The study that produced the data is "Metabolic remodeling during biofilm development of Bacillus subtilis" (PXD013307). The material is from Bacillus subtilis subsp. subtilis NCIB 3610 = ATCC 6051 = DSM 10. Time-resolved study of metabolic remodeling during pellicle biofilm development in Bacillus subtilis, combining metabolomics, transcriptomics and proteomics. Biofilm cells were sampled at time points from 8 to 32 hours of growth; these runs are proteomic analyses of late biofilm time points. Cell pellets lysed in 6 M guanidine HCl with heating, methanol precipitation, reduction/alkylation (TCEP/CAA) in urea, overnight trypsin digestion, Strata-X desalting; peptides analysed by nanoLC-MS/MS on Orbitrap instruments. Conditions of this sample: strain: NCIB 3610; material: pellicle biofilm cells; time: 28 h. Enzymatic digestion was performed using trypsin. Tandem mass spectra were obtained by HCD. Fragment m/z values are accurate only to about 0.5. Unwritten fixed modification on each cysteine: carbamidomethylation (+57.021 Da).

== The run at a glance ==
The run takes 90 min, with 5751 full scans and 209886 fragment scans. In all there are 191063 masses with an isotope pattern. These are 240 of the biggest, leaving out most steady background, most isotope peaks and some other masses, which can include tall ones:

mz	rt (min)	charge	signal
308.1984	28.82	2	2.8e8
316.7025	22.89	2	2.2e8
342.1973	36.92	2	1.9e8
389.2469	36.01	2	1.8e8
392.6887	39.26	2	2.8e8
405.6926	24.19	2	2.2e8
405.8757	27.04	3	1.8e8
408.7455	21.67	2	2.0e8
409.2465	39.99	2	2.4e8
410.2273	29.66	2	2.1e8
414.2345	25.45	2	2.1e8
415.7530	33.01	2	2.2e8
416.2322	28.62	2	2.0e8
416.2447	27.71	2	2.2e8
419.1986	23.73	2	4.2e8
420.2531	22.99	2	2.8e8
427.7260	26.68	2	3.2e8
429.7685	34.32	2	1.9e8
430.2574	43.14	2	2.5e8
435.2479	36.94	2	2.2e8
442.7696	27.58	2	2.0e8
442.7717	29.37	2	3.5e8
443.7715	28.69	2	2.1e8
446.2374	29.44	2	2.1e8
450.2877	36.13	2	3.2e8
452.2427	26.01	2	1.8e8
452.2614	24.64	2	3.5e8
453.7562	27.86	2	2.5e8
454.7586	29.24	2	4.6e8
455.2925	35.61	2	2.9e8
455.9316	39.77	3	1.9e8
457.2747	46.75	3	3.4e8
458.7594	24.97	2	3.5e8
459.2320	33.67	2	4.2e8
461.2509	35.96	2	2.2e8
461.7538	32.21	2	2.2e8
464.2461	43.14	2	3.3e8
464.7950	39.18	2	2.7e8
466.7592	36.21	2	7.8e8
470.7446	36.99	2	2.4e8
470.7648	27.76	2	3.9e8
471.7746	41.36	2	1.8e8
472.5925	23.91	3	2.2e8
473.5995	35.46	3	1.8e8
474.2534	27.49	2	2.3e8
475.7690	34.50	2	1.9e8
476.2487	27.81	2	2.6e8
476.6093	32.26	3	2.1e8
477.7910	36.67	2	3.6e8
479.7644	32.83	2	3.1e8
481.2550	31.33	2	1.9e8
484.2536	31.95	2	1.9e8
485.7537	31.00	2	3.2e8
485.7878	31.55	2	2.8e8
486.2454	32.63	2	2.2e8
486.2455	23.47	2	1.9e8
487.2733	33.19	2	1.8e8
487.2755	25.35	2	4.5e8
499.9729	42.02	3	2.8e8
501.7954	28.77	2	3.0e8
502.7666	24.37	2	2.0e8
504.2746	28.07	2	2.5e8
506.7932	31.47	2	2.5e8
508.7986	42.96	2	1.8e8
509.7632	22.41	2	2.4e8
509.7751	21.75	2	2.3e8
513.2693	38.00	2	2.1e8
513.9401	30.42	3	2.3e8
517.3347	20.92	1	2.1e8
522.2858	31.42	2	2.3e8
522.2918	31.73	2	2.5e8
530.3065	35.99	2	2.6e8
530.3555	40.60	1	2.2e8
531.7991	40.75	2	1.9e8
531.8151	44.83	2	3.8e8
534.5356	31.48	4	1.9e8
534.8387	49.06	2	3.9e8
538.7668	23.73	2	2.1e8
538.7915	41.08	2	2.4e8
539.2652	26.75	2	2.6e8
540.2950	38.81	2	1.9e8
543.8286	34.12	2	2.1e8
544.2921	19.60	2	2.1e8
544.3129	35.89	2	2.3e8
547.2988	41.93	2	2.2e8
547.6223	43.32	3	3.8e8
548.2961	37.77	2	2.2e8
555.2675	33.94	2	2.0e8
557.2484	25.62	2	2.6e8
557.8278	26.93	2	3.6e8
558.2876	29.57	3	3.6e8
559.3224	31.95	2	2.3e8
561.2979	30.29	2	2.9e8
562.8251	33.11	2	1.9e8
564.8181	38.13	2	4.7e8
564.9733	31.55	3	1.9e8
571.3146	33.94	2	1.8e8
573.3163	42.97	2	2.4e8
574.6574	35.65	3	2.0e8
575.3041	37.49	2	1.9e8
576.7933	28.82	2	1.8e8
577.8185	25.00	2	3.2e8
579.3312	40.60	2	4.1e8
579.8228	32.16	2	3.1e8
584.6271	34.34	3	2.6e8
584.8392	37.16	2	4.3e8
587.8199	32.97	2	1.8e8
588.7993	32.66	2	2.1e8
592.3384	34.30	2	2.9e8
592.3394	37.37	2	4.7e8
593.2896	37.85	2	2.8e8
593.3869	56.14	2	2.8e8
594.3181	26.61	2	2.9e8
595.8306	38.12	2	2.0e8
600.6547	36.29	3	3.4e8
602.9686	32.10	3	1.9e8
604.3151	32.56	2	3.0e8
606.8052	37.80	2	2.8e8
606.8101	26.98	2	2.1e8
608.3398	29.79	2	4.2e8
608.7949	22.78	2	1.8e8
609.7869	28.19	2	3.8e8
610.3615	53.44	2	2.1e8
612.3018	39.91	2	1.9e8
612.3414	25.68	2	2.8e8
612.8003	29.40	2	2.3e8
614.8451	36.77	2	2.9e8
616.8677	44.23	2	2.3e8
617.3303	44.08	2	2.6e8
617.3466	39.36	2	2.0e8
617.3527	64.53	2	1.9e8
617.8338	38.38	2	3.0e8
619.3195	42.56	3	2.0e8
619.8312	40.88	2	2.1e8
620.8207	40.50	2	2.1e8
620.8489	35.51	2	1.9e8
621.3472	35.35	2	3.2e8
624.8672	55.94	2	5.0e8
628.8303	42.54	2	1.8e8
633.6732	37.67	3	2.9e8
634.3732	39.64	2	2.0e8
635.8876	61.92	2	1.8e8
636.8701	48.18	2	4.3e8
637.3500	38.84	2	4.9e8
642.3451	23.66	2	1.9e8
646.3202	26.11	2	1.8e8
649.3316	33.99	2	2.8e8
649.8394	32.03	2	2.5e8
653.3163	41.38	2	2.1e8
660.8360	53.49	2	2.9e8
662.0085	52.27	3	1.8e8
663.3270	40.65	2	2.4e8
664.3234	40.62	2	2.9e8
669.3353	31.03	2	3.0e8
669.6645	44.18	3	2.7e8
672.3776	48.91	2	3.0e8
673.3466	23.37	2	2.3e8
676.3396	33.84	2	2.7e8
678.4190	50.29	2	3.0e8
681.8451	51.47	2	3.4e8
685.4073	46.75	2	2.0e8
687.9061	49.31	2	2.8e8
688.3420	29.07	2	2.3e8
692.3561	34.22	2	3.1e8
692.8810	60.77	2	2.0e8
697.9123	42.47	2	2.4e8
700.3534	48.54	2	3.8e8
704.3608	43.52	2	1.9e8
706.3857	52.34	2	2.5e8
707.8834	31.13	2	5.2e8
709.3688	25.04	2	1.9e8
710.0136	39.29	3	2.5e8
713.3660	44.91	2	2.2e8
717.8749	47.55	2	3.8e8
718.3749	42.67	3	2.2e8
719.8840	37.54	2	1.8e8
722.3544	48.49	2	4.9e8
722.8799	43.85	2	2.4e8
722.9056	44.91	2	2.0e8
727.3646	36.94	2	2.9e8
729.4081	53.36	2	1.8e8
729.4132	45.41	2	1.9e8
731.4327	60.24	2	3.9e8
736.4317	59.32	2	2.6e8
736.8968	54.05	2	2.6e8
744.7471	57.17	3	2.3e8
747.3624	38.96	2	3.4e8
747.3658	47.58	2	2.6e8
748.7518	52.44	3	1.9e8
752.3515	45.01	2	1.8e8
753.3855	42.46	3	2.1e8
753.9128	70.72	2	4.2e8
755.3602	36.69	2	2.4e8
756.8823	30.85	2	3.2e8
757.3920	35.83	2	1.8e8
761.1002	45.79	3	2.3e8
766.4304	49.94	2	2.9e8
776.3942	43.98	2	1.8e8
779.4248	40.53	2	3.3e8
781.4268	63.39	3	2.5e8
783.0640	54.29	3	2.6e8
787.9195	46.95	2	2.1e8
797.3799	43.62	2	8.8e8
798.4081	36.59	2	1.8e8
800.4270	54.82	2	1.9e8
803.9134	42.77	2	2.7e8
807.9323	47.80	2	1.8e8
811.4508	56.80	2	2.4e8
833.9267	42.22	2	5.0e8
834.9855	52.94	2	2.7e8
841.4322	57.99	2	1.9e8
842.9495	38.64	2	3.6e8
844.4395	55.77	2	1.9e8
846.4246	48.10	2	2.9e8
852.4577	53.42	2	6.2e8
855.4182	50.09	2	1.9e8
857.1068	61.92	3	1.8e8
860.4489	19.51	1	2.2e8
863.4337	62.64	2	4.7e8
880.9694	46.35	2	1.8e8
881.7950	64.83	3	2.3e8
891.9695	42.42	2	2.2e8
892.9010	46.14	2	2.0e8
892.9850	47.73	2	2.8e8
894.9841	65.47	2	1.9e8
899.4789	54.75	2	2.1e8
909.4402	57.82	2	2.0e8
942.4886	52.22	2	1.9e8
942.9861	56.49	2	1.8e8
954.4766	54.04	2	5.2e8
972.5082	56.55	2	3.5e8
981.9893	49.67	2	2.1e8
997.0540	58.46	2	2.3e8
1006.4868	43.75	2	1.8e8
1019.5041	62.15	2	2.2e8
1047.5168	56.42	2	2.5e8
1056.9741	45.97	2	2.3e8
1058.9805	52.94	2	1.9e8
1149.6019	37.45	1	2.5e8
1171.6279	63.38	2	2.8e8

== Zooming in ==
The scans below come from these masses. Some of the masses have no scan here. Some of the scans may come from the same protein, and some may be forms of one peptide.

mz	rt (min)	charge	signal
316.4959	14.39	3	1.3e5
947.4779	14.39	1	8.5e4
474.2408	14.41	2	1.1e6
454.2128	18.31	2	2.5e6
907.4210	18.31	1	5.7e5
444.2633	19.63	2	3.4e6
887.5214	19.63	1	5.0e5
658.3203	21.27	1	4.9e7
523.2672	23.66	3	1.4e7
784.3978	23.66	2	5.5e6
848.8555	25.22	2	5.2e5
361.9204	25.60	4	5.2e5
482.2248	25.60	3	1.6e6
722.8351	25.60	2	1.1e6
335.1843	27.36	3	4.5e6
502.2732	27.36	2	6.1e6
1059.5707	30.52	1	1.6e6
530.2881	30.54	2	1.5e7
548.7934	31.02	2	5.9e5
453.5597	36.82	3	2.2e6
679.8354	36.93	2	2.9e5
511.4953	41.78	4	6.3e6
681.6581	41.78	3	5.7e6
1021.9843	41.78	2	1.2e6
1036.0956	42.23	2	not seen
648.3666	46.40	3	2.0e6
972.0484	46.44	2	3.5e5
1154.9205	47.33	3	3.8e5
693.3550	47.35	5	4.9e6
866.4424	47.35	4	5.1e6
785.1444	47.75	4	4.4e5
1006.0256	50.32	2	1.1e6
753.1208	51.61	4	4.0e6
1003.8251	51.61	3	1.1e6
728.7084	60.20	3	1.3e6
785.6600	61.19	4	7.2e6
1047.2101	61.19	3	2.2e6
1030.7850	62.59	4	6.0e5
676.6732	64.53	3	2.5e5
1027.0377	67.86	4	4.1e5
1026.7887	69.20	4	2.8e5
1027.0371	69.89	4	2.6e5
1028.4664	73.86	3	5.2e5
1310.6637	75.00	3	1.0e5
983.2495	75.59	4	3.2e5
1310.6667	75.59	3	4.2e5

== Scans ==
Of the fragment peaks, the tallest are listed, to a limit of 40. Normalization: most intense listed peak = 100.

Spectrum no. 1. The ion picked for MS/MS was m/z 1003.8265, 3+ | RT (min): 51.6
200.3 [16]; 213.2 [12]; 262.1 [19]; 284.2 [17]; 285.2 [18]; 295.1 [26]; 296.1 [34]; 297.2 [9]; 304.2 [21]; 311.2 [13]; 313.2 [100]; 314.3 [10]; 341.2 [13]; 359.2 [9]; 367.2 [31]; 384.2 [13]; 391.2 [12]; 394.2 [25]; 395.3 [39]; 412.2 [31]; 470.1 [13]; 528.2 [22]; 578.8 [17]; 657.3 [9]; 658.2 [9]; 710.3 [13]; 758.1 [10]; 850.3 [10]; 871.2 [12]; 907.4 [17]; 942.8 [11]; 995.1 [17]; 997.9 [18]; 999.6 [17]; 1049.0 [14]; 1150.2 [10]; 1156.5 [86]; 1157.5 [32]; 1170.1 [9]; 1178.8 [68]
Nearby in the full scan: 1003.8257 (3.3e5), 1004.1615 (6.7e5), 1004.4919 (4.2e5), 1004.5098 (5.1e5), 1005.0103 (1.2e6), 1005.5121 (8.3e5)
Ions assigned: 262.1 = y2 | 391.2 = y3 | 528.2 = y4 | 657.3 = y5 | 871.2 = y7 | 1156.5 = y10 | 578.8 = y10(2+) | 850.3 = y15(2+) | 907.4 = y16(2+) | 942.8 = y17(2+) | 999.6 = y18(2+) | 1049.0 = y19(2+) | 1150.2 = y21(2+) | 1178.8 = y22(2+) | 313.2 = b3 | 412.2 = b4 | 295.1 = b3-18 | 296.1 = b3-17 | 394.2 = b4-18 | 395.3 = b4-17 | 285.2 = a3 | 384.2 = a4 | 997.9 = parent-18(3+) | 1157.5 = y10 iso1
Candidate peptides: {"QALVIEGSDVLANHFGMAPGMLTEHESR": 0.99}
From: Putative competence-damage inducible protein (cinA, P46323)

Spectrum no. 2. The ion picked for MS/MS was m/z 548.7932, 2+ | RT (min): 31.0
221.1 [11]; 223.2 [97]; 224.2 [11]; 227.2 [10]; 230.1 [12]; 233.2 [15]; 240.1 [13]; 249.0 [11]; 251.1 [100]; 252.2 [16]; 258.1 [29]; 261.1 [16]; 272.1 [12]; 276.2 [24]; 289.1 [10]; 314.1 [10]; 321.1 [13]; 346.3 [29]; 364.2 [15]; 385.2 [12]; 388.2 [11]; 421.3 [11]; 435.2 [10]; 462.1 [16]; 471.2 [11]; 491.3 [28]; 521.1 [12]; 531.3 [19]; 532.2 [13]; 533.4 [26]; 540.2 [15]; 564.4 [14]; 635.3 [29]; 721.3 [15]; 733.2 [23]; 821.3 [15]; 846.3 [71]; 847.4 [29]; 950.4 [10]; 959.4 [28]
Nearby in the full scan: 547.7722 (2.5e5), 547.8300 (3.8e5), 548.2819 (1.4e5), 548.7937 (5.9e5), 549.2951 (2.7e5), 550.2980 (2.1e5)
Ions assigned: 276.2 = y2 | 462.1 = y3 | 533.4 = y4 | 733.2 = y6 | 846.3 = y7 | 959.4 = y8 | 251.1 = b2 | 364.2 = b3 | 435.2 = b4 | 564.4 = b5 | 635.3 = b6 | 821.3 = b7 | 950.4 = b8 | 233.2 = b2-18 | 346.3 = b3-18 | 223.2 = a2 | 258.1 = y2-18 or y4-18(2+) | 847.4 = y7 iso1
Candidate peptides: {"HLLAEAWEK": 0.99}
From: ClpXP adapter protein SpxH (spxH, O31606)

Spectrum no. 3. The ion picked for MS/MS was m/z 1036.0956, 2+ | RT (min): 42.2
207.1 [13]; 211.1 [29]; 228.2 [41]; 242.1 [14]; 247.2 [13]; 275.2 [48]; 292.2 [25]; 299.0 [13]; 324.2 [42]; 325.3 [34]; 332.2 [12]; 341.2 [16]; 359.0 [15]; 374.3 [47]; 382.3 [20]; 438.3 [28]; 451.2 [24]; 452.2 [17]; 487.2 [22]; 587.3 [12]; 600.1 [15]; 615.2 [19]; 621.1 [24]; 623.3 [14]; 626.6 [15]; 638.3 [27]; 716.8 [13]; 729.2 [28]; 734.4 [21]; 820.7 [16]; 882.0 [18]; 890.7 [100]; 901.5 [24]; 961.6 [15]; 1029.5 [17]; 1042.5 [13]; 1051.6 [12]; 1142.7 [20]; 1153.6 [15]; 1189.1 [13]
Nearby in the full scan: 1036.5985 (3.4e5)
Ions assigned: 275.2 = y2 | 374.3 = y3 | 487.2 = y4 | 901.5 = y8 | 1029.5 = y9 | 1142.7 = y10 | 890.7 = y16(2+) | 292.2 = b2 | 615.2 = b5 | 1042.5 = b9 | 1153.6 = b10-17 | 587.3 = a5 | 729.2 = b6 or y6
Candidate peptides: {"KYPLLNAEIQGDELIVKK": 0.99}
From: Dihydrolipoyllysine-residue succinyltransferase component of 2-oxoglutarate dehydrogenase complex (odhB, P16263)

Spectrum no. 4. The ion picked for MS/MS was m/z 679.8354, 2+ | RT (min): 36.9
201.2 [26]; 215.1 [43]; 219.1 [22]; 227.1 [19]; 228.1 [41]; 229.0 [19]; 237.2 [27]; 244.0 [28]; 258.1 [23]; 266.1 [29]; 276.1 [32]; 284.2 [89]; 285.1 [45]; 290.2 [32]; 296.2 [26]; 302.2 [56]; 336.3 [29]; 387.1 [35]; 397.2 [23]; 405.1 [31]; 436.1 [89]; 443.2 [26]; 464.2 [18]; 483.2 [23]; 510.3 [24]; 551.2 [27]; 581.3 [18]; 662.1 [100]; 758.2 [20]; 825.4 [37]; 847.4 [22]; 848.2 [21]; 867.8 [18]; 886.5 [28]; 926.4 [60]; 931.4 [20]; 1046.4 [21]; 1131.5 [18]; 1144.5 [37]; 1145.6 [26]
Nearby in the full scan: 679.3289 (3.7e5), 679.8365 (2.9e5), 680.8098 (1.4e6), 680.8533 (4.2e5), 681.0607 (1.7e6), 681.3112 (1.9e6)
Ions assigned: 284.2 = y2 | 397.2 = y3 | 510.3 = y4 | 825.4 = y7 | 926.4 = y8 | 1144.5 = y10 | 215.1 = b2 | 302.2 = b3 | 266.1 = y2-18 | 1145.6 = y10 iso1
Candidate peptides: {"DVSMTADELLHK": 0.99}
From: Uncharacterized protein YhbD (yhbD, P97032)

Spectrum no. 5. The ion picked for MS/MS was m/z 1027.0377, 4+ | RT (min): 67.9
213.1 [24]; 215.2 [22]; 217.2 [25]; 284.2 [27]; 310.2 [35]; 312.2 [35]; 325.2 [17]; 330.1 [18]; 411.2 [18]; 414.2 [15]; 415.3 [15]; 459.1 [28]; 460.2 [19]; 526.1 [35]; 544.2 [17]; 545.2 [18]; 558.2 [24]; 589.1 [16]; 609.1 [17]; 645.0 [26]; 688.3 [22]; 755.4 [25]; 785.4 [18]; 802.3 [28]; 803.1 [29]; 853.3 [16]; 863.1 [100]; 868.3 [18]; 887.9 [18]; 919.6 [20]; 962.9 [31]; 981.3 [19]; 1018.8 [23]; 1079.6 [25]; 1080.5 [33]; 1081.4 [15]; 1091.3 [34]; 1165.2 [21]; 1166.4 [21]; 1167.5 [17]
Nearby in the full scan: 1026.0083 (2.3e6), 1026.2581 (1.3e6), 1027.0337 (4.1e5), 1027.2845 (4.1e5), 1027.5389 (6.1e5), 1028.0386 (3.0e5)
Ions assigned: 284.2 = y2 | 755.4 = y7 | 1079.6 = y10 | 853.3 = y16(2+) | 1018.8 = y19(2+) | 215.2 = b2 | 544.2 = b5 | 785.4 = b7 | 962.9 = b19(2+) | 310.2 = b3-18
Candidate peptides: {"LTLSELQGGSFTITNGGTFGSLMSTPILNSPQVGILGMHK picked at isotope +1": 0.80, "something else": 0.20}
From: Dihydrolipoyllysine-residue succinyltransferase component of 2-oxoglutarate dehydrogenase complex (odhB, P16263), if the peptide is right

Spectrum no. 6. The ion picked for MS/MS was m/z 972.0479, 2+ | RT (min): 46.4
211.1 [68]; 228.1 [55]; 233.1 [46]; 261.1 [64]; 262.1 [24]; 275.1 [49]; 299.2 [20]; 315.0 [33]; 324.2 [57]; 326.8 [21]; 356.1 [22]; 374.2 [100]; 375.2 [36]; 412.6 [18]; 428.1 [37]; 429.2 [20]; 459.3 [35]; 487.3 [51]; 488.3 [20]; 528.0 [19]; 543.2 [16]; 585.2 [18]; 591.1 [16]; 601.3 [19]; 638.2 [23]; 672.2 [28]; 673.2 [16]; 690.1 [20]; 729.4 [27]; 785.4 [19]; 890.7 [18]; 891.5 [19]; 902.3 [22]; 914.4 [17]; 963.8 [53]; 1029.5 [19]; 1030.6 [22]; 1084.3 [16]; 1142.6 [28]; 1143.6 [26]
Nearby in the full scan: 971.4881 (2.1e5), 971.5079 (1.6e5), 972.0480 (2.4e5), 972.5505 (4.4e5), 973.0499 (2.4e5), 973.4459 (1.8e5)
Against scan 3, this peptide measures about 128.10 Da lighter. The peaks in common include that scan's y2, y9, y10 and y16(2+). Moved by the same mass: scan 3's b9 to 914.4 (b8 here).
Ions assigned: 275.1 = y2 | 729.4 = y6 | 1029.5 = y9 | 1142.6 = y10 | 785.4 = y14(2+) | 890.7 = y16(2+) | 261.1 = b2 | 601.3 = b5 | 672.2 = b6 | 914.4 = b8 | 233.1 = a2 | 459.3 = a4 | 356.1 = b3-18 or y3-18 | 374.2 = y3 or b3 | 487.3 = y4 or b4 | 963.8 = parent-17(2+) | 673.2 = b6 iso1
Candidate peptides: {"YPLLNAEIQGDELIVKK": 0.99}
From: Dihydrolipoyllysine-residue succinyltransferase component of 2-oxoglutarate dehydrogenase complex (odhB, P16263)

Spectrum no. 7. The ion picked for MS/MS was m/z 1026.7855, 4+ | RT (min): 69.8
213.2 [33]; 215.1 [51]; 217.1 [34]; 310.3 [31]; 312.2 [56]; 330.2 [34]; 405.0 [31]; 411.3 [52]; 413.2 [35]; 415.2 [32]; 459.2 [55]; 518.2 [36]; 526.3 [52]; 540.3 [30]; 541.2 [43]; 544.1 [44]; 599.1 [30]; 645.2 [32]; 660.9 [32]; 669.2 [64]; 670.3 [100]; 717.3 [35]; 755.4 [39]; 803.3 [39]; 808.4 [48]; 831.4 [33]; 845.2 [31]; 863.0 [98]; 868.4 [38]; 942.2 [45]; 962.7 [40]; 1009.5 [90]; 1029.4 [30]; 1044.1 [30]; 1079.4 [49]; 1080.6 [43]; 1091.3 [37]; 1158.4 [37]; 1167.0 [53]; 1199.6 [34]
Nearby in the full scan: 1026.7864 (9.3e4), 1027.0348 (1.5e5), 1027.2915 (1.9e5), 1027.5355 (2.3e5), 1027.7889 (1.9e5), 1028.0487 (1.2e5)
Ions assigned: 755.4 = y7 | 1079.4 = y10 | 540.3 = y10(2+) | 215.1 = b2 | 544.1 = b5 | 415.2 = y3 or b4
Candidate peptides: {"LTLSELQGGSFTITNGGTFGSLMSTPILNSPQVGILGMHK": 0.60, "something else": 0.40}
From: Dihydrolipoyllysine-residue succinyltransferase component of 2-oxoglutarate dehydrogenase complex (odhB, P16263), if the peptide is right

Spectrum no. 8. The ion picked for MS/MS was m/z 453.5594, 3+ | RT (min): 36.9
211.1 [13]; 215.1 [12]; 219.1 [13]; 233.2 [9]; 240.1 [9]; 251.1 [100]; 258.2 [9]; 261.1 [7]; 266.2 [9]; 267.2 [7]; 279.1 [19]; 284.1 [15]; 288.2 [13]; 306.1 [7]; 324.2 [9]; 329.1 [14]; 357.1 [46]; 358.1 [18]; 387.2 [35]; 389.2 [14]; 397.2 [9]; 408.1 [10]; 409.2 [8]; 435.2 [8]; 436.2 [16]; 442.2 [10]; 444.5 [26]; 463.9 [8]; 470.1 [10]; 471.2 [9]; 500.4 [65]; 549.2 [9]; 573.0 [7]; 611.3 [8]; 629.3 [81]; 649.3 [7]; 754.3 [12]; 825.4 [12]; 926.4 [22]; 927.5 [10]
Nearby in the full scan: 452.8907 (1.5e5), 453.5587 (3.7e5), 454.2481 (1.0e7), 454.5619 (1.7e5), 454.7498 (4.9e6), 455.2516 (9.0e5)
The same neutral mass as scan 4, at another charge and at about the same time. Shared peaks include that scan's b2, y2, y3, y7 and y8.
Ions assigned: 284.1 = y2 | 397.2 = y3 | 754.3 = y6 | 825.4 = y7 | 926.4 = y8 | 463.9 = y8(2+) | 573.0 = y10(2+) | 215.1 = b2 | 927.5 = y8 iso1
Candidate peptides: {"DVSMTADELLHK": 0.90}
From: Uncharacterized protein YhbD (yhbD, P97032)

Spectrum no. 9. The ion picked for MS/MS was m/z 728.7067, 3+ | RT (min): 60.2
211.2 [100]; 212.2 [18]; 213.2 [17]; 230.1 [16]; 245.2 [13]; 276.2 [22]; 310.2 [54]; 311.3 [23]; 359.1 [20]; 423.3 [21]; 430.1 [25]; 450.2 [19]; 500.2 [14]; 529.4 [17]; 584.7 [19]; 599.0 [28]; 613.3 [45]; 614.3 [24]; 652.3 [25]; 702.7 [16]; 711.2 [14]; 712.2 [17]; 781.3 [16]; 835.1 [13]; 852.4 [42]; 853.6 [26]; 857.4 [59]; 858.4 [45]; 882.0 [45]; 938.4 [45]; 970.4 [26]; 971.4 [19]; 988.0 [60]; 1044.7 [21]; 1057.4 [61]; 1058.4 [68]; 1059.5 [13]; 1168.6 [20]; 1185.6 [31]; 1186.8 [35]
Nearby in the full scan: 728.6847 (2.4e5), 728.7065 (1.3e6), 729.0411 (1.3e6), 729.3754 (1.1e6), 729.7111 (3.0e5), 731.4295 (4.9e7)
Ions assigned: 450.2 = y3 | 613.3 = y4 | 857.4 = y6 | 970.4 = y7 | 1057.4 = y8 | 529.4 = y8(2+) | 1185.6 = y9 | 702.7 = y11(2+) | 938.4 = y15(2+) | 211.2 = b2 | 310.2 = b3 | 423.3 = b4 | 652.3 = b6 | 781.3 = b7 | 852.4 = b8 | 500.2 = b9(2+) | 1168.6 = y9-17 | 599.0 = b11-18(2+) | 614.3 = y4 iso1 | 853.6 = b8 iso1 | 971.4 = y7 iso1
Candidate peptides: {"PLVLNDEAFQSIEDYFKR": 0.99}
From: Putative competence-damage inducible protein (cinA, P46323)

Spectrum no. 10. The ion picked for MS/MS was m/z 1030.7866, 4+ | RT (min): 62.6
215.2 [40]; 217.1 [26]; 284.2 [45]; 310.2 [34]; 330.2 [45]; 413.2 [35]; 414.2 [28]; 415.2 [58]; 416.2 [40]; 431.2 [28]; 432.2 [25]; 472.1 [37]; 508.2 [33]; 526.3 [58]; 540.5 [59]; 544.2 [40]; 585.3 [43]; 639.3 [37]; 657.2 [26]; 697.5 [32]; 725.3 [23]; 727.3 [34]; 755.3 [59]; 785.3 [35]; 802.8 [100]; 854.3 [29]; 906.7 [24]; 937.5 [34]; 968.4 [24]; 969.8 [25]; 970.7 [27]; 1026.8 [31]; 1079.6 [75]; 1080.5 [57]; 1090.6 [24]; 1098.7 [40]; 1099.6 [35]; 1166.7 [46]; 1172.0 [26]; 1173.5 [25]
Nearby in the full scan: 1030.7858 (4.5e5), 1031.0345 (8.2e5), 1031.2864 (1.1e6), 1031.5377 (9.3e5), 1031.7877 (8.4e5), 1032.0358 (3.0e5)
Ions assigned: 284.2 = y2 | 472.1 = y4 | 585.3 = y5 | 755.3 = y7 | 854.3 = y8 | 1079.6 = y10 | 540.5 = y10(2+) | 1166.7 = y11 | 697.5 = y13(2+) | 1098.7 = y21(2+) | 1172.0 = y22(2+) | 215.2 = b2 | 544.2 = b5 | 785.3 = b7 | 725.3 = b14(2+) | 310.2 = b3-18 | 526.3 = b5-18 | 968.4 = b10-18 | 415.2 = y3 or b4 | 1080.5 = y10 iso1
Candidate peptides: {"LTLSELQGGSFTITNGGTFGSLM(+15.99)STPILNSPQVGILGMHK": 0.90}
From: Dihydrolipoyllysine-residue succinyltransferase component of 2-oxoglutarate dehydrogenase complex (odhB, P16263)

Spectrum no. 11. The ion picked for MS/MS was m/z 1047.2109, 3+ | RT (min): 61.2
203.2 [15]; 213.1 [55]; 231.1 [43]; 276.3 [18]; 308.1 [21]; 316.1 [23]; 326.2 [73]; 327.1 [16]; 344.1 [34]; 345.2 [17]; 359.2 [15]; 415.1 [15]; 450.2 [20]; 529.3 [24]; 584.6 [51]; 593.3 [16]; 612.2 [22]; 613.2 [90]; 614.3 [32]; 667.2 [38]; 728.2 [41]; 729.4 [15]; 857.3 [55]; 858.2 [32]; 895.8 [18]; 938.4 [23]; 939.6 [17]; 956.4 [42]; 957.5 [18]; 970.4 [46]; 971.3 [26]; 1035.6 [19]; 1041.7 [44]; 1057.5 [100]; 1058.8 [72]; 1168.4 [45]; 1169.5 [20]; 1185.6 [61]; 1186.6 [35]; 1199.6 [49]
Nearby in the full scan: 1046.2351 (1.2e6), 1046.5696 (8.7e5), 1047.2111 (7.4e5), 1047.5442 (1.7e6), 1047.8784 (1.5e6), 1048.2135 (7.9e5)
Against scan 9, this peptide measures about 955.51 Da heavier. The peaks in common include that scan's y3, y4, y6, y7, y8 and y9.
Ions assigned: 450.2 = y3 | 613.2 = y4 | 728.2 = y5 | 857.3 = y6 | 970.4 = y7 | 1057.5 = y8 | 1185.6 = y9 | 593.3 = y9(2+) | 1199.6 = y20(2+) | 231.1 = b2 | 344.1 = b3 | 415.1 = b4 | 956.4 = b9 | 213.1 = b2-18 | 326.2 = b3-18 | 612.2 = b6-18 | 203.2 = a2 | 316.1 = a3 | 529.3 = b5 or y8(2+) | 895.8 = b17-18(2+) or b17-17(2+) | 938.4 = b9-18 or y15(2+) | 614.3 = y4 iso1 | 729.4 = y5 iso1 | 858.2 = y6 iso1 | 957.5 = b9 iso1 | 971.3 = y7 iso1 | 1186.6 = y9 iso1
Candidate peptides: {"ETIANTLGRPLVLNDEAFQSIEDYFKR": 0.99}
From: Putative competence-damage inducible protein (cinA, P46323)

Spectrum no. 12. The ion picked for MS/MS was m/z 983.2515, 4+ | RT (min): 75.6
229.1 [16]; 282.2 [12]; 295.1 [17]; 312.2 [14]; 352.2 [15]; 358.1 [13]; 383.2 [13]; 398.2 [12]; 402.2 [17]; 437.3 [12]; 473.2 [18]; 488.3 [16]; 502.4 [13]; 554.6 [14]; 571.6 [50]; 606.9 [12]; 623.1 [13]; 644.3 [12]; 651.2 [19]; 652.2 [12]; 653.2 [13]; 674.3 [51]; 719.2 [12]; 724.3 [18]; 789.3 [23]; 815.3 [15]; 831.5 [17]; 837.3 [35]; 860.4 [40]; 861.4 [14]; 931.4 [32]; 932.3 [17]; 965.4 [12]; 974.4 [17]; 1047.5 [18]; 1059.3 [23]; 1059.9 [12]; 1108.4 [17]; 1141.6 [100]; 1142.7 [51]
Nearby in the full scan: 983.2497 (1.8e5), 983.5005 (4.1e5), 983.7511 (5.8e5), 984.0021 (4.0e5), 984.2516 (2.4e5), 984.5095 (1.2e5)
Ions assigned: 488.3 = y4 | 674.3 = y6 | 789.3 = y7 | 860.4 = y8 | 931.4 = y9 | 1141.6 = y11 | 571.6 = y11(2+) | 606.9 = y12(2+) | 295.1 = b2 | 352.2 = b3 | 651.2 = b6 | 1108.4 = b10 | 861.4 = y8 iso1 | 932.3 = y9 iso1 | 1142.7 = y11 iso1
Candidate peptides: {"FFGIGESQLEADLEDIIDAQTNPTIAPLAADGEVTLR": 0.90}
From: Putative competence-damage inducible protein (cinA, P46323)

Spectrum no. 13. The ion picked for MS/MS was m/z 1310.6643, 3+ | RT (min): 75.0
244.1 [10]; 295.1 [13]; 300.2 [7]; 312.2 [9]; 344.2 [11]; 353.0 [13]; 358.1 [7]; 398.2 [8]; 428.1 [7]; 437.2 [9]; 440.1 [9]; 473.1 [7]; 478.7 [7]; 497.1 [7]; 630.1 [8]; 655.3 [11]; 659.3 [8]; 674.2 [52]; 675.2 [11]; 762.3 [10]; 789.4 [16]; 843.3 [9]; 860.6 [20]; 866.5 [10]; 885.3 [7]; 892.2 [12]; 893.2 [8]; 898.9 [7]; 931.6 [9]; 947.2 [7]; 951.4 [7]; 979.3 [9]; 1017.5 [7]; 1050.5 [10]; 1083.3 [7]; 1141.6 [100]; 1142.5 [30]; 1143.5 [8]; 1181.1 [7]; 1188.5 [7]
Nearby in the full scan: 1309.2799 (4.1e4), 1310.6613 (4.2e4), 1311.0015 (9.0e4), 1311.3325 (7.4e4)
Same neutral mass as scan 12, at another charge. The peaks in common include scan 12's b2, y6, y7, y8, y9 and y11.
Ions assigned: 674.2 = y6 | 789.4 = y7 | 860.6 = y8 | 931.6 = y9 | 1141.6 = y11 | 762.3 = y15(2+) | 295.1 = b2 | 866.5 = b8 | 979.3 = b9 | 843.3 = y8-17 | 951.4 = a9 | 675.2 = y6 iso1 | 1142.5 = y11 iso1
Candidate peptides: {"FFGIGESQLEADLEDIIDAQTNPTIAPLAADGEVTLR": 0.90}
From: Putative competence-damage inducible protein (cinA, P46323)

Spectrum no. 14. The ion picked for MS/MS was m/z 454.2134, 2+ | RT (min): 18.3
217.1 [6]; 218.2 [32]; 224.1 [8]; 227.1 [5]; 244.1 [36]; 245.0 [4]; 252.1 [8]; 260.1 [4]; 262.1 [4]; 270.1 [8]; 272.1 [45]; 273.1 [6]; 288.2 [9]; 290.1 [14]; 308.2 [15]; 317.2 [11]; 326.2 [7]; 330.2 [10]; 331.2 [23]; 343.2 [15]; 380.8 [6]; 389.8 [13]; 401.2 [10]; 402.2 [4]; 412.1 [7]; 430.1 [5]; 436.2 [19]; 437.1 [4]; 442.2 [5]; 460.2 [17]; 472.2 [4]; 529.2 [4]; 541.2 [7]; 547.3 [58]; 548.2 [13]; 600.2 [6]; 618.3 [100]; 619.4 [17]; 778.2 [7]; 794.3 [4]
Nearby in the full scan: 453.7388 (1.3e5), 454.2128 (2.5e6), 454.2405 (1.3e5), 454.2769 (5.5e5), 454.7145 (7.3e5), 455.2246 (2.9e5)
Ions assigned: 218.2 = y2 | 331.2 = y3 | 460.2 = y4 | 547.3 = y5 | 618.3 = y6 | 389.8 = y7(2+) | 290.1 = b2 | 442.2 = y4-18 | 529.2 = y5-18 | 272.1 = b2-18 | 343.2 = b3-18 | 430.1 = b4-18 | 262.1 = a2 | 548.2 = y5 iso1 | 619.4 = y6 iso1
Candidate peptides: {"ECASELAK": 0.99}
From: Putative competence-damage inducible protein (cinA, P46323)

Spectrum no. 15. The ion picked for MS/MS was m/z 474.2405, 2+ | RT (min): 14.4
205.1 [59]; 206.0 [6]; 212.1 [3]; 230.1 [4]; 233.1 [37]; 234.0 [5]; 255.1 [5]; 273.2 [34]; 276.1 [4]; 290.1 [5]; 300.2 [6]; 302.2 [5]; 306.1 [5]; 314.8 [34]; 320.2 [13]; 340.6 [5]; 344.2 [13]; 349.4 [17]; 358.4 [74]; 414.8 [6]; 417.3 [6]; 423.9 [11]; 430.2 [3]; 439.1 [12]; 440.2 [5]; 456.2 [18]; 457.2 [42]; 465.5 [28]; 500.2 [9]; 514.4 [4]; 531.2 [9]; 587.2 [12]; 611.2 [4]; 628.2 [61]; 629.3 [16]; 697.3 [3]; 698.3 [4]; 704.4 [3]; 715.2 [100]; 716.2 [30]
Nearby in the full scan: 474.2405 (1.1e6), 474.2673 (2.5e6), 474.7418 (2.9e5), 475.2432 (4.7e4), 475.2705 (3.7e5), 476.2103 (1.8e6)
Ions assigned: 628.2 = y5 | 314.8 = y5(2+) | 715.2 = y6 | 358.4 = y6(2+) | 423.9 = y7(2+) | 233.1 = b2 | 320.2 = b3 | 697.3 = y6-18 | 698.3 = y6-17 | 349.4 = y6-18(2+) | 302.2 = b3-18 | 205.1 = a2 | 531.2 = b5 or y4 | 465.5 = parent-18(2+) | 629.3 = y5 iso1 | 716.2 = y6 iso1
Candidate peptides: {"TMSPNNRK": 0.99}
From: Putative competence-damage inducible protein (cinA, P46323)

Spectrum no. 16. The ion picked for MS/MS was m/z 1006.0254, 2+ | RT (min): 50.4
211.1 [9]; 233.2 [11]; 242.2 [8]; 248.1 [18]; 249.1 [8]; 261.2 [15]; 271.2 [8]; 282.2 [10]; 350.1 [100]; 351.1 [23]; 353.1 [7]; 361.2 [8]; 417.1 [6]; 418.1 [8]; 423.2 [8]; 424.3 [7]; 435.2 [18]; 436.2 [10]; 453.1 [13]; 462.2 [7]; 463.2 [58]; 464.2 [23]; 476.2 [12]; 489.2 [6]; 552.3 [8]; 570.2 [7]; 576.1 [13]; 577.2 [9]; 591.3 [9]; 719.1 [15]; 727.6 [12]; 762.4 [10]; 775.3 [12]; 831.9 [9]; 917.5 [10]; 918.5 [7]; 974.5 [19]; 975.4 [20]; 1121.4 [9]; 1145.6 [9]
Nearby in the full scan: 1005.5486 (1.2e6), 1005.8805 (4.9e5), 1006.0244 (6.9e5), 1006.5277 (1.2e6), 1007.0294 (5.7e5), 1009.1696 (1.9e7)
Ions assigned: 248.1 = y2 | 361.2 = y3 | 476.2 = y4 | 591.3 = y5 | 917.5 = y8 | 974.5 = y9 | 775.3 = y15(2+) | 831.9 = y16(2+) | 350.1 = b3 | 463.2 = b4 | 576.1 = b5 | 435.2 = a4 | 351.1 = b3 iso1 | 464.2 = b4 iso1 | 918.5 = y8 iso1
Candidate peptides: {"SDFIIFSGGLGPTKDDLTK": 0.99}
From: Putative competence-damage inducible protein (cinA, P46323)

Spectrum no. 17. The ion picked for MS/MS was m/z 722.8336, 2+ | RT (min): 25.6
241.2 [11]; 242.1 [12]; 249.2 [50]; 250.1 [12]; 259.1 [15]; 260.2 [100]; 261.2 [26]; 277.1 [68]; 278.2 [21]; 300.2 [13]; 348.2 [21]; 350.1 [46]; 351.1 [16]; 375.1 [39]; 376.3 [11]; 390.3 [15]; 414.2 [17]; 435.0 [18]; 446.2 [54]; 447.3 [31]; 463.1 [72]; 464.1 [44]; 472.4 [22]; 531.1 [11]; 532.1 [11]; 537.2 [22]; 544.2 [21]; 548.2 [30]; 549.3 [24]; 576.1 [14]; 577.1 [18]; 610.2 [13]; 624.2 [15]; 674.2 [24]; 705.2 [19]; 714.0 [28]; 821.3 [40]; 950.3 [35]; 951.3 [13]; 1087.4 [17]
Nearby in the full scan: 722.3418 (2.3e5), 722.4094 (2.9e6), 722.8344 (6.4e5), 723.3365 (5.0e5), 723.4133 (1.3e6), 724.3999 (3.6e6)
Ions assigned: 390.3 = y4 | 537.2 = y5 | 674.2 = y6 | 821.3 = y7 | 950.3 = y8 | 1087.4 = y9 | 544.2 = y9(2+) | 259.1 = b2 | 624.2 = b5 | 241.2 = b2-18 | 714.0 = parent-18(2+) | 951.3 = y8 iso1
Candidate peptides: {"EEVHEFHFAGSR": 0.99}
From: Putative competence-damage inducible protein (cinA, P46323)

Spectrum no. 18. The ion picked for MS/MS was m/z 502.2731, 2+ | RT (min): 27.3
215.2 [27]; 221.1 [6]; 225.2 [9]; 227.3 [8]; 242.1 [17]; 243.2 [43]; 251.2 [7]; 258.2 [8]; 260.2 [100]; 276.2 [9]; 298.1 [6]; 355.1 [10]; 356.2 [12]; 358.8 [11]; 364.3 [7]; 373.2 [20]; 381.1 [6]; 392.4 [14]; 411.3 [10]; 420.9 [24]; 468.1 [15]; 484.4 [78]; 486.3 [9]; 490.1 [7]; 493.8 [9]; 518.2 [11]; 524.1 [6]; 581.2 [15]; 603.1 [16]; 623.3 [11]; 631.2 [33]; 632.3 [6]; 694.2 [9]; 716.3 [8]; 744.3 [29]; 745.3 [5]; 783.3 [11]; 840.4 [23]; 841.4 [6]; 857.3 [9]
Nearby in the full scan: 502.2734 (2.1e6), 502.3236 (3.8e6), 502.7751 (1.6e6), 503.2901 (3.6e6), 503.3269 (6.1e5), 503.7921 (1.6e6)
Ions assigned: 260.2 = y2 | 373.2 = y3 | 486.3 = y4 | 623.3 = y5 | 783.3 = y6 | 392.4 = y6(2+) | 840.4 = y7 | 420.9 = y7(2+) | 221.1 = b2 | 381.1 = b3 | 518.2 = b4 | 631.2 = b5 | 744.3 = b6 | 857.3 = b7 | 242.1 = y2-18 | 355.1 = y3-18 | 356.2 = y3-17 | 490.1 = a4 | 716.3 = a6 | 632.3 = b5 iso1 | 745.3 = b6 iso1 | 841.4 = y7 iso1
Candidate peptides: {"YGCHLILK": 0.99}
From: Putative competence-damage inducible protein (cinA, P46323)

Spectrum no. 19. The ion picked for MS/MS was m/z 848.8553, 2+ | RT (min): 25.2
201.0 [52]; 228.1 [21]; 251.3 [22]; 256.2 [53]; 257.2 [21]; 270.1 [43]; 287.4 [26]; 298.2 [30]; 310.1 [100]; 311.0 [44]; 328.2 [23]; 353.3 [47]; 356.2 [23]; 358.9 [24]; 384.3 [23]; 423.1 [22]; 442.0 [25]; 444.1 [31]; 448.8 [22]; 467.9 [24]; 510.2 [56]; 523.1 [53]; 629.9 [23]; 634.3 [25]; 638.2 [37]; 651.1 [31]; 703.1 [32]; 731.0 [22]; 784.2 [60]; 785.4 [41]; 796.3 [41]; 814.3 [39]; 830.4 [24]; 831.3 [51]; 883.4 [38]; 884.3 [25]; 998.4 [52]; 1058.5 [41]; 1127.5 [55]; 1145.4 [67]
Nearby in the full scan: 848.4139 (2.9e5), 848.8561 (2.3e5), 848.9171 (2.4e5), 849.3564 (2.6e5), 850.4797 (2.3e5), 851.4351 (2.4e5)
Ions assigned: 523.1 = y4 | 651.1 = y5 | 814.3 = y6 | 1058.5 = y8 | 1145.4 = y9 | 201.0 = b2 | 883.4 = b8 | 634.3 = y5-17 | 270.1 = b3-18 | 884.3 = b8 iso1
Candidate peptides: {"SLSTYSDEYQSCEK": 0.90}
From: ClpXP adapter protein SpxH (spxH, O31606)

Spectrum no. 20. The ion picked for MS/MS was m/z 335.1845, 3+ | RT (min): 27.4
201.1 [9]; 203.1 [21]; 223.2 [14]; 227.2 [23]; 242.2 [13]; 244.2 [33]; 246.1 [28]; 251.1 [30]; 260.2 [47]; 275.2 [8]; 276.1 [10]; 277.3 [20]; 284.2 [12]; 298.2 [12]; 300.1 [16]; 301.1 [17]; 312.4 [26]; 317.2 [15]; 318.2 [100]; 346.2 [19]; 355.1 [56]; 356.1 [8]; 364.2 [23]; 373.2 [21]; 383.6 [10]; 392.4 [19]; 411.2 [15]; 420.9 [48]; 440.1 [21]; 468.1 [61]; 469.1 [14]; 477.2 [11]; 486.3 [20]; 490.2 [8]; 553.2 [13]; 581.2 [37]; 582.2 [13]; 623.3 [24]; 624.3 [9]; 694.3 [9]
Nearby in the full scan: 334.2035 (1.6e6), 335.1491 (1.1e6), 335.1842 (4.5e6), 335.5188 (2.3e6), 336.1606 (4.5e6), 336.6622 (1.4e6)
The same neutral mass as scan 18, at another charge and at about the same time. The peaks in common include that scan's y2, y3, y4, y5, y6(2+) and y7(2+).
Ions assigned: 260.2 = y2 | 373.2 = y3 | 486.3 = y4 | 623.3 = y5 | 312.4 = y5(2+) | 392.4 = y6(2+) | 420.9 = y7(2+) | 242.2 = y2-18 | 624.3 = y5 iso1
Candidate peptides: {"YGCHLILK": 0.99}
From: Putative competence-damage inducible protein (cinA, P46323)

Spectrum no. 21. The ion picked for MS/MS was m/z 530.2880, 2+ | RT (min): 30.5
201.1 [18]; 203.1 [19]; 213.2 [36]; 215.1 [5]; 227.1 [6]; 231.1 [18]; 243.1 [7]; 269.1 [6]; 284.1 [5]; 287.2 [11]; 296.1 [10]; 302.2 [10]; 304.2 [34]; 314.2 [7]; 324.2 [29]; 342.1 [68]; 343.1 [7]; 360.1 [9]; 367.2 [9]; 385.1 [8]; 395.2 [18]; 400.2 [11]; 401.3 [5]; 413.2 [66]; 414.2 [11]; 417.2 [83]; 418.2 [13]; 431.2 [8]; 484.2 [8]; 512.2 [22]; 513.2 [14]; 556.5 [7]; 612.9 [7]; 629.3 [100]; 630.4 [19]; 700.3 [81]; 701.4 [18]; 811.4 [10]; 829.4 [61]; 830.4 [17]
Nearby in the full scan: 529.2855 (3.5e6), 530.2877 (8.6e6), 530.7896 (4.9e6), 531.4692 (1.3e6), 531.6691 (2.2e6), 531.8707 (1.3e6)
Ions assigned: 304.2 = y2 | 417.2 = y3 | 629.3 = y5 | 700.3 = y6 | 829.4 = y7 | 231.1 = b2 | 360.1 = b3 | 431.2 = b4 | 400.2 = y3-17 | 342.1 = b3-18 | 413.2 = b4-18 | 512.2 = b5-18 | 203.1 = a2 | 414.2 = b4-18 iso1 | 418.2 = y3 iso1 | 630.4 = y5 iso1 | 701.4 = y6 iso1 | 830.4 = y7 iso1
Candidate peptides: {"ETEAVILER": 0.99}
From: Putative competence-damage inducible protein (cinA, P46323)

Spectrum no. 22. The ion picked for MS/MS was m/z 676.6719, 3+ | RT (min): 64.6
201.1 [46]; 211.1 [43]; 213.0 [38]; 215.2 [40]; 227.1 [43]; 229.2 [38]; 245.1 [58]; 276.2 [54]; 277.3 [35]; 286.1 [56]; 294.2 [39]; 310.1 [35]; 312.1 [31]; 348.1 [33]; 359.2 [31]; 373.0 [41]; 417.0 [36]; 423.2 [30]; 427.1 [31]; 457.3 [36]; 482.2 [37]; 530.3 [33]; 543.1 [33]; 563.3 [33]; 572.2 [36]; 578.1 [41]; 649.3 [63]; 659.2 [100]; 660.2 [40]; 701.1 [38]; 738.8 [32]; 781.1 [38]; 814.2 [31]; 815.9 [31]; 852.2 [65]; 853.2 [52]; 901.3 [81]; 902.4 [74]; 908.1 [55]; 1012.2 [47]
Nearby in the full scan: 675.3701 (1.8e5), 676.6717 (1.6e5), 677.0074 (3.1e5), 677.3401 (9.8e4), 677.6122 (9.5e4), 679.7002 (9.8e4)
Compared with scan 9, this peptide measures about 156.10 Da lighter. Recurring here: scan 9's b2, b3, b4, b7 and b8. Shifted by that mass: that scan's y3 to 294.2 (y2 here), y4 to 457.3 (y3 here), y6 to 701.1 (y5 here), y7 to 814.2 (y6 here), y8 to 901.3 (y7 here).
Ions assigned: 294.2 = y2 | 457.3 = y3 | 572.2 = y4 | 701.1 = y5 | 814.2 = y6 | 901.3 = y7 | 211.1 = b2 | 310.1 = b3 | 423.2 = b4 | 781.1 = b7 | 852.2 = b8 | 427.1 = b8(2+)
Candidate peptides: {"PLVLNDEAFQSIEDYFK": 0.99}
From: Putative competence-damage inducible protein (cinA, P46323)

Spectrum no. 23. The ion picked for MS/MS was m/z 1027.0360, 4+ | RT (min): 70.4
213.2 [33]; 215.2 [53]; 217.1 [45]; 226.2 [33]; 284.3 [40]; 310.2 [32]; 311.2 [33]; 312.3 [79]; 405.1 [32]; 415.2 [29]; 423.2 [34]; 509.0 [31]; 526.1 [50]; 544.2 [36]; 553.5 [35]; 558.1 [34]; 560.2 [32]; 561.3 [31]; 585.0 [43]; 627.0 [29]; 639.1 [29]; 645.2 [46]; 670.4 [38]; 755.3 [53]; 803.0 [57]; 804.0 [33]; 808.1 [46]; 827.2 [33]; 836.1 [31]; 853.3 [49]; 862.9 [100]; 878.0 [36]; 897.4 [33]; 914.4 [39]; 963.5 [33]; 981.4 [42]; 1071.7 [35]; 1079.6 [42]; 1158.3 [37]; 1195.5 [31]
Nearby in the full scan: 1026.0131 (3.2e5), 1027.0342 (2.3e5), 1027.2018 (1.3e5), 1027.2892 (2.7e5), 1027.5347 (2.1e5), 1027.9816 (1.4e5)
Ions assigned: 284.3 = y2 | 585.0 = y5 | 755.3 = y7 | 1079.6 = y10 | 803.0 = y15(2+) | 215.2 = b2 | 544.2 = b5 | 639.1 = b6-18 | 415.2 = y3 or b4
Candidate peptides: {"LTLSELQGGSFTITNGGTFGSLMSTPILN(+0.98)SPQVGILGMHK": 0.50, "LTLSELQGGSFTITNGGTFGSLMSTPILNSPQVGILGMHK picked at isotope +1": 0.15, "LTLSELQGGSFTITN(+0.98)GGTFGSLMSTPILNSPQVGILGMHK": 0.10, "LTLSELQGGSFTITNGGTFGSLMSTPILNSPQ(+0.98)VGILGMHK": 0.05, "something else": 0.20}
From: Dihydrolipoyllysine-residue succinyltransferase component of 2-oxoglutarate dehydrogenase complex (odhB, P16263), if the peptide is right

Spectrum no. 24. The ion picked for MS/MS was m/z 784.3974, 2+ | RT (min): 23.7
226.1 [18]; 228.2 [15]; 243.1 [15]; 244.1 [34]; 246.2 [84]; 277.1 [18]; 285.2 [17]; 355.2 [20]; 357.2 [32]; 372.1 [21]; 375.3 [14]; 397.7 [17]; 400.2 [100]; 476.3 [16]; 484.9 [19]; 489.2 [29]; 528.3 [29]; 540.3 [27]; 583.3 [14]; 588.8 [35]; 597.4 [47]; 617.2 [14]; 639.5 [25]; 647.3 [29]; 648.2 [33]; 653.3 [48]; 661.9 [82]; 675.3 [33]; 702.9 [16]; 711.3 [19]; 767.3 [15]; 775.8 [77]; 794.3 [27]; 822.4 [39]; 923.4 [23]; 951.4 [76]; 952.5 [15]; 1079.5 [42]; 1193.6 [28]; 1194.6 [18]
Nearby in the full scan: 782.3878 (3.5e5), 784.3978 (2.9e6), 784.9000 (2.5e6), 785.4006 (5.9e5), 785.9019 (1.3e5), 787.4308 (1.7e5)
Ions assigned: 246.2 = y2 | 375.3 = y3 | 489.2 = y4 | 617.2 = y5 | 285.2 = b2 | 400.2 = b3 | 528.3 = b4 | 675.3 = b5 | 822.4 = b6 | 951.4 = b7 | 476.3 = b7(2+) | 1079.5 = b8 | 540.3 = b8(2+) | 1193.6 = b9 | 597.4 = b9(2+) | 661.9 = b10(2+) | 711.3 = b11(2+) | 228.2 = y2-18 | 357.2 = y3-18 | 372.1 = a3 | 647.3 = a5 | 923.4 = a7 | 775.8 = parent-18(2+) | 952.5 = b7 iso1 | 1194.6 = b9 iso1
Candidate peptides: {"RKDQFFEQNEVK": 0.99}
From: Dihydrolipoyllysine-residue succinyltransferase component of 2-oxoglutarate dehydrogenase complex (odhB, P16263)

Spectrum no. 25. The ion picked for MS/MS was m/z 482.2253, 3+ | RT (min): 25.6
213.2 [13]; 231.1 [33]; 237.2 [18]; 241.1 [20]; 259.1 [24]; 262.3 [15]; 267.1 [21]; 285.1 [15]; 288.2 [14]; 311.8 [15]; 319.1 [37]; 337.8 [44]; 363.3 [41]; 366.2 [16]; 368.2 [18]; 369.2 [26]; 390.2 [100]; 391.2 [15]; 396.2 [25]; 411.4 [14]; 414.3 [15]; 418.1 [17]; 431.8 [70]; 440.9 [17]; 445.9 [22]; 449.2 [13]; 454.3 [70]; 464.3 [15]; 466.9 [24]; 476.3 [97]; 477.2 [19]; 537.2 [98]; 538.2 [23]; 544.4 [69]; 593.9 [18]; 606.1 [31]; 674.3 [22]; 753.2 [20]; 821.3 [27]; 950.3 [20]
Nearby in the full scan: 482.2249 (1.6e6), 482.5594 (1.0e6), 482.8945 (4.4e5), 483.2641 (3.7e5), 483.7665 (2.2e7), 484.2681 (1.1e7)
The same neutral mass as scan 17, at another charge and at about the same time. Recurring here: that scan's b2, y4, y5, y6, y7, y8 and y9(2+).
Ions assigned: 319.1 = y3 | 390.2 = y4 | 537.2 = y5 | 674.3 = y6 | 337.8 = y6(2+) | 821.3 = y7 | 411.4 = y7(2+) | 950.3 = y8 | 544.4 = y9(2+) | 363.3 = y9(3+) | 593.9 = y10(2+) | 396.2 = y10(3+) | 259.1 = b2 | 241.1 = b2-18 | 606.1 = b5-18 | 753.2 = b6-18 | 445.9 = b7-18(2+) | 231.1 = a2 | 391.2 = y4 iso1 | 538.2 = y5 iso1
Candidate peptides: {"EEVHEFHFAGSR": 0.99}
From: Putative competence-damage inducible protein (cinA, P46323)

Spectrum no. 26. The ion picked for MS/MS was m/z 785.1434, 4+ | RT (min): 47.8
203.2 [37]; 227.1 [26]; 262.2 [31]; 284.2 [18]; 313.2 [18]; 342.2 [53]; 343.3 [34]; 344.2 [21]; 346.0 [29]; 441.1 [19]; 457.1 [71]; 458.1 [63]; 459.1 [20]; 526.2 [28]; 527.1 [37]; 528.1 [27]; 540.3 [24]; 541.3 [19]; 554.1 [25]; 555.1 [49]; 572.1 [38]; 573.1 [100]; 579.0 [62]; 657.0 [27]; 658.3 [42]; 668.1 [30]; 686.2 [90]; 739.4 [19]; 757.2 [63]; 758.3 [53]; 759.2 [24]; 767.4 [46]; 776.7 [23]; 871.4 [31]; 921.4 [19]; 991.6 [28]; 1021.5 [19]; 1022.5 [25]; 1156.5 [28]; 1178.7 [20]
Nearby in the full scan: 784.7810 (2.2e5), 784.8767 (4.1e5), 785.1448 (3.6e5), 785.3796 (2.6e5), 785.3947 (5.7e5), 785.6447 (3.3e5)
Compared with scan 1, the neutral mass is about 128.09 Da heavier. Recurring here: that scan's y2, y7, y10, y10(2+) and y22(2+). Moved by the same mass: scan 1's b3 to 441.1 (b4 here), b4 to 540.3 (b5 here).
Ions assigned: 262.2 = y2 | 758.3 = y6 | 871.4 = y7 | 1156.5 = y10 | 579.0 = y10(2+) | 1178.7 = y22(2+) | 441.1 = b4 | 540.3 = b5 | 526.2 = b15(3+) | 991.6 = b19(2+) | 759.2 = y6 iso1
Candidate peptides: {"KQALVIEGSDVLANHFGMAPGMLTEHESR": 0.90}
From: Putative competence-damage inducible protein (cinA, P46323)

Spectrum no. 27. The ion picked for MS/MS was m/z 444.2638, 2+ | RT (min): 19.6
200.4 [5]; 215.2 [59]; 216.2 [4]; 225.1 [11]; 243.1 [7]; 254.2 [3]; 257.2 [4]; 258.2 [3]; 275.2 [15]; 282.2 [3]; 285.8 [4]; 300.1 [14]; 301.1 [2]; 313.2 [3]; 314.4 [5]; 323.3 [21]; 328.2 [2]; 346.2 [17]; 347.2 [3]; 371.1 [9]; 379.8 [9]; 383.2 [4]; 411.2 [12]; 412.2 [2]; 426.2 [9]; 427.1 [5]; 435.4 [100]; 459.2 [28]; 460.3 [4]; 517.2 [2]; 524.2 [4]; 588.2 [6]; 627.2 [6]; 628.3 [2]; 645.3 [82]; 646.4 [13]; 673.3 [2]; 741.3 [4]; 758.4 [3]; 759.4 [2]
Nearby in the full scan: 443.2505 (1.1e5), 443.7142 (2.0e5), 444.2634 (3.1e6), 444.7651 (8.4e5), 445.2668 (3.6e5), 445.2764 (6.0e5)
Ions assigned: 275.2 = y2 | 346.2 = y3 | 459.2 = y4 | 645.3 = y6 | 323.3 = y6(2+) | 758.4 = y7 | 379.8 = y7(2+) | 243.1 = b2 | 300.1 = b3 | 257.2 = y2-18 | 328.2 = y3-18 | 627.2 = y6-18 | 225.1 = b2-18 | 282.2 = b3-18 | 411.2 = b4-18 | 524.2 = b5-18 | 215.2 = a2 | 435.4 = parent-18(2+) | 460.3 = y4 iso1 | 646.4 = y6 iso1 | 759.4 = y7 iso1
Candidate peptides: {"EIGELAKK": 0.99}
From: Dihydrolipoyllysine-residue succinyltransferase component of 2-oxoglutarate dehydrogenase complex (odhB, P16263)

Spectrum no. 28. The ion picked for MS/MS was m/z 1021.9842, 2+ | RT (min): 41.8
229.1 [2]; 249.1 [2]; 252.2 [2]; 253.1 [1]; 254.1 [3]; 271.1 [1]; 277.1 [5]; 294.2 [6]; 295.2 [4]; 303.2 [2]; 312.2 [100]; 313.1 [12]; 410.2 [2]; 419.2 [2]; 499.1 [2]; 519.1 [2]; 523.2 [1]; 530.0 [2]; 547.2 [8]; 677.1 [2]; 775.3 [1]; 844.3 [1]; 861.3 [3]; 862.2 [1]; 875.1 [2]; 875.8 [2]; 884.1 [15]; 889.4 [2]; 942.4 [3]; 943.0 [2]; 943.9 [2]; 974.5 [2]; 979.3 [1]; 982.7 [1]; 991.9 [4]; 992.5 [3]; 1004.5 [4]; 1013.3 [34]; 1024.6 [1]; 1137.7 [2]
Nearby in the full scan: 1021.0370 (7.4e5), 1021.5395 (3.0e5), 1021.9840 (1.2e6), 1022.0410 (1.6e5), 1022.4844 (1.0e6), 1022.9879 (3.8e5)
Ions assigned: 312.2 = y2 | 861.3 = y7 | 1137.7 = y9 | 884.1 = y14(2+) | 277.1 = b2 | 547.2 = b4 | 294.2 = y2-18 | 410.2 = y3-17 | 530.0 = b4-17 | 889.4 = b7-17 | 249.1 = a2 | 1013.3 = parent-18(2+) | 862.2 = y7 iso1
Candidate peptides: {"FENRPMMYIALSYDHR": 0.99}
From: Dihydrolipoyllysine-residue succinyltransferase component of 2-oxoglutarate dehydrogenase complex (odhB, P16263)

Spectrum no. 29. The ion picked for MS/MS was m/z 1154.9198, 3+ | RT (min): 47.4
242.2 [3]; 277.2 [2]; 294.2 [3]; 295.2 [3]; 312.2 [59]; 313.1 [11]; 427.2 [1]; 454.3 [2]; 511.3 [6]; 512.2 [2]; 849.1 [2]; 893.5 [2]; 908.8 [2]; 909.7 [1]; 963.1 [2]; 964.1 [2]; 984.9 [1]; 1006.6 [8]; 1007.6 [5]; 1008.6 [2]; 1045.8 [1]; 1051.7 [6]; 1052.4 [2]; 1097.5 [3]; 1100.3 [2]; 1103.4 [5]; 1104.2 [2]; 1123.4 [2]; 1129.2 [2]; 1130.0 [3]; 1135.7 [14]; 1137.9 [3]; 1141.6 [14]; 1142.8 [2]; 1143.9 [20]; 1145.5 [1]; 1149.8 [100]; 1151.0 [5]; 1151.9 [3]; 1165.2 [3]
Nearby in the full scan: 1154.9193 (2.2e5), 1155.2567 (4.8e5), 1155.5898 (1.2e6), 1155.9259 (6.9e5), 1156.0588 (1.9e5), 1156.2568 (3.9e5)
Ions assigned: 312.2 = y2 | 427.2 = y3 | 242.2 = b2 | 511.3 = b4 | 1006.6 = b9 | 1135.7 = b10 | 294.2 = y2-18 | 512.2 = b4 iso1 | 1007.6 = b9 iso1
Candidate peptides: {"IQLRPVAIDEERFENRPMMYIALSYDHR": 0.90}
From: Dihydrolipoyllysine-residue succinyltransferase component of 2-oxoglutarate dehydrogenase complex (odhB, P16263)

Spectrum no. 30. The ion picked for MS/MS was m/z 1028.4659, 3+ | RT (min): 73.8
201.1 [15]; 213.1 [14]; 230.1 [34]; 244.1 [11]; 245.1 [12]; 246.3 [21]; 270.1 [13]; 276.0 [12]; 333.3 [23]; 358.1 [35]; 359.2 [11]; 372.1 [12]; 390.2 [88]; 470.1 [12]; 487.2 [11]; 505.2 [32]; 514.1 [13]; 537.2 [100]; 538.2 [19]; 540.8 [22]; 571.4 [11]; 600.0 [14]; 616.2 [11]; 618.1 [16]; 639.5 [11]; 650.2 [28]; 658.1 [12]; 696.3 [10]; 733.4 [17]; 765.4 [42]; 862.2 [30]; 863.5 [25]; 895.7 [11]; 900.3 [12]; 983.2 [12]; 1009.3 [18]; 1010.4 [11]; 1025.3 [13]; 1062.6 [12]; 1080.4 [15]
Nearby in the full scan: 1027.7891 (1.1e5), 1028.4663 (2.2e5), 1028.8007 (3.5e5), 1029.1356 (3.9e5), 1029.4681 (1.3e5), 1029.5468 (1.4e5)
Ions assigned: no ion series assigned
Candidate peptides: unknown

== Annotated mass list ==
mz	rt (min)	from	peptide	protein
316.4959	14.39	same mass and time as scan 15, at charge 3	TMSPNNRK	cinA
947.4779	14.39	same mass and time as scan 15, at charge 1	TMSPNNRK	cinA
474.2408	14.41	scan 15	TMSPNNRK	cinA
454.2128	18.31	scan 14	ECASELAK	cinA
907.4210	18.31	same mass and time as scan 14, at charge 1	ECASELAK	cinA
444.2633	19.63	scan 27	EIGELAKK	odhB
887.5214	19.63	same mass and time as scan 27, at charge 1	EIGELAKK	odhB
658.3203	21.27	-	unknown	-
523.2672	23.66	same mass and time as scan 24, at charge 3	RKDQFFEQNEVK	odhB
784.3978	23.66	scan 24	RKDQFFEQNEVK	odhB
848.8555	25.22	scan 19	SLSTYSDEYQSCEK	spxH
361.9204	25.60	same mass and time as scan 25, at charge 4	EEVHEFHFAGSR	cinA
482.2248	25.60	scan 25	EEVHEFHFAGSR	cinA
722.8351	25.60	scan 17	EEVHEFHFAGSR	cinA
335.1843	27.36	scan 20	YGCHLILK	cinA
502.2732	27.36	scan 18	YGCHLILK	cinA
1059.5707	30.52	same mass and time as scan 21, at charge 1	ETEAVILER	cinA
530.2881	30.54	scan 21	ETEAVILER	cinA
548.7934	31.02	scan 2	HLLAEAWEK	spxH
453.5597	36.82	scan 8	DVSMTADELLHK	yhbD
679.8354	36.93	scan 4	DVSMTADELLHK	yhbD
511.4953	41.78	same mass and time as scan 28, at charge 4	FENRPMMYIALSYDHR	odhB
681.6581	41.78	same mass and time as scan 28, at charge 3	FENRPMMYIALSYDHR	odhB
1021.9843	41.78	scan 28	FENRPMMYIALSYDHR	odhB
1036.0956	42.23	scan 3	KYPLLNAEIQGDELIVKK	odhB
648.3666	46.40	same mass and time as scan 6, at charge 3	YPLLNAEIQGDELIVKK	odhB
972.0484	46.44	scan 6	YPLLNAEIQGDELIVKK	odhB
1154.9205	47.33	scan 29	IQLRPVAIDEERFENRPMMYIALSYDHR	odhB
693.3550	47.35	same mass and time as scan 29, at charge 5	IQLRPVAIDEERFENRPMMYIALSYDHR	odhB
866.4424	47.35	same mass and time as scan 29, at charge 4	IQLRPVAIDEERFENRPMMYIALSYDHR	odhB
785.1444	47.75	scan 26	KQALVIEGSDVLANHFGMAPGMLTEHESR	cinA
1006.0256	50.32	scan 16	SDFIIFSGGLGPTKDDLTK	cinA
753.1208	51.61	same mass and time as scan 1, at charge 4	QALVIEGSDVLANHFGMAPGMLTEHESR	cinA
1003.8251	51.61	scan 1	QALVIEGSDVLANHFGMAPGMLTEHESR	cinA
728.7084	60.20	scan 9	PLVLNDEAFQSIEDYFKR	cinA
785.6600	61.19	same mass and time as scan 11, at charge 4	ETIANTLGRPLVLNDEAFQSIEDYFKR	cinA
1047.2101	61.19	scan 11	ETIANTLGRPLVLNDEAFQSIEDYFKR	cinA
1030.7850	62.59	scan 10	LTLSELQGGSFTITNGGTFGSLM(+15.99)STPILNSPQVGILGMHK	odhB
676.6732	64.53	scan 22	PLVLNDEAFQSIEDYFK	cinA
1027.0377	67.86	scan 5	LTLSELQGGSFTITNGGTFGSLMSTPILNSPQVGILGMHK picked at isotope +1 (uncertain)	odhB, if the peptide is right
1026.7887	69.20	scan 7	LTLSELQGGSFTITNGGTFGSLMSTPILNSPQVGILGMHK (uncertain)	odhB, if the peptide is right
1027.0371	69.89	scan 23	LTLSELQGGSFTITNGGTFGSLMSTPILN(+0.98)SPQVGILGMHK (only a guess)	odhB, if the peptide is right
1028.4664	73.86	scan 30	unknown	-
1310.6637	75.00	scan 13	FFGIGESQLEADLEDIIDAQTNPTIAPLAADGEVTLR	cinA
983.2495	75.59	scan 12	FFGIGESQLEADLEDIIDAQTNPTIAPLAADGEVTLR	cinA
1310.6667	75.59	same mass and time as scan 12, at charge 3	FFGIGESQLEADLEDIIDAQTNPTIAPLAADGEVTLR	cinA

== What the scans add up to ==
- Scans 1, 9, 11, 12, 13, 14, 15, 16, 17, 18, 20, 21, 22, 25 and 26: 12 peptides of Putative competence-damage inducible protein (cinA, P46323). These scans cover residues 64-109, 113-148, 189-225, 242-250, 335-342, 383-394 and 404-411 of its 416 residues.
- Scans 2 and 19: 2 peptides of ClpXP adapter protein SpxH (spxH, O31606). These scans cover residues 72-80 and 286-299 of its 299 residues.
- Scans 3, 6, 10, 24, 27, 28 and 29: 7 peptides of Dihydrolipoyllysine-residue succinyltransferase component of 2-oxoglutarate dehydrogenase complex (odhB, P16263). These scans cover residues 231-242, 259-276, 309-316 and 322-389 of its 417 residues. Scans 5, 7 and 23 may belong here too.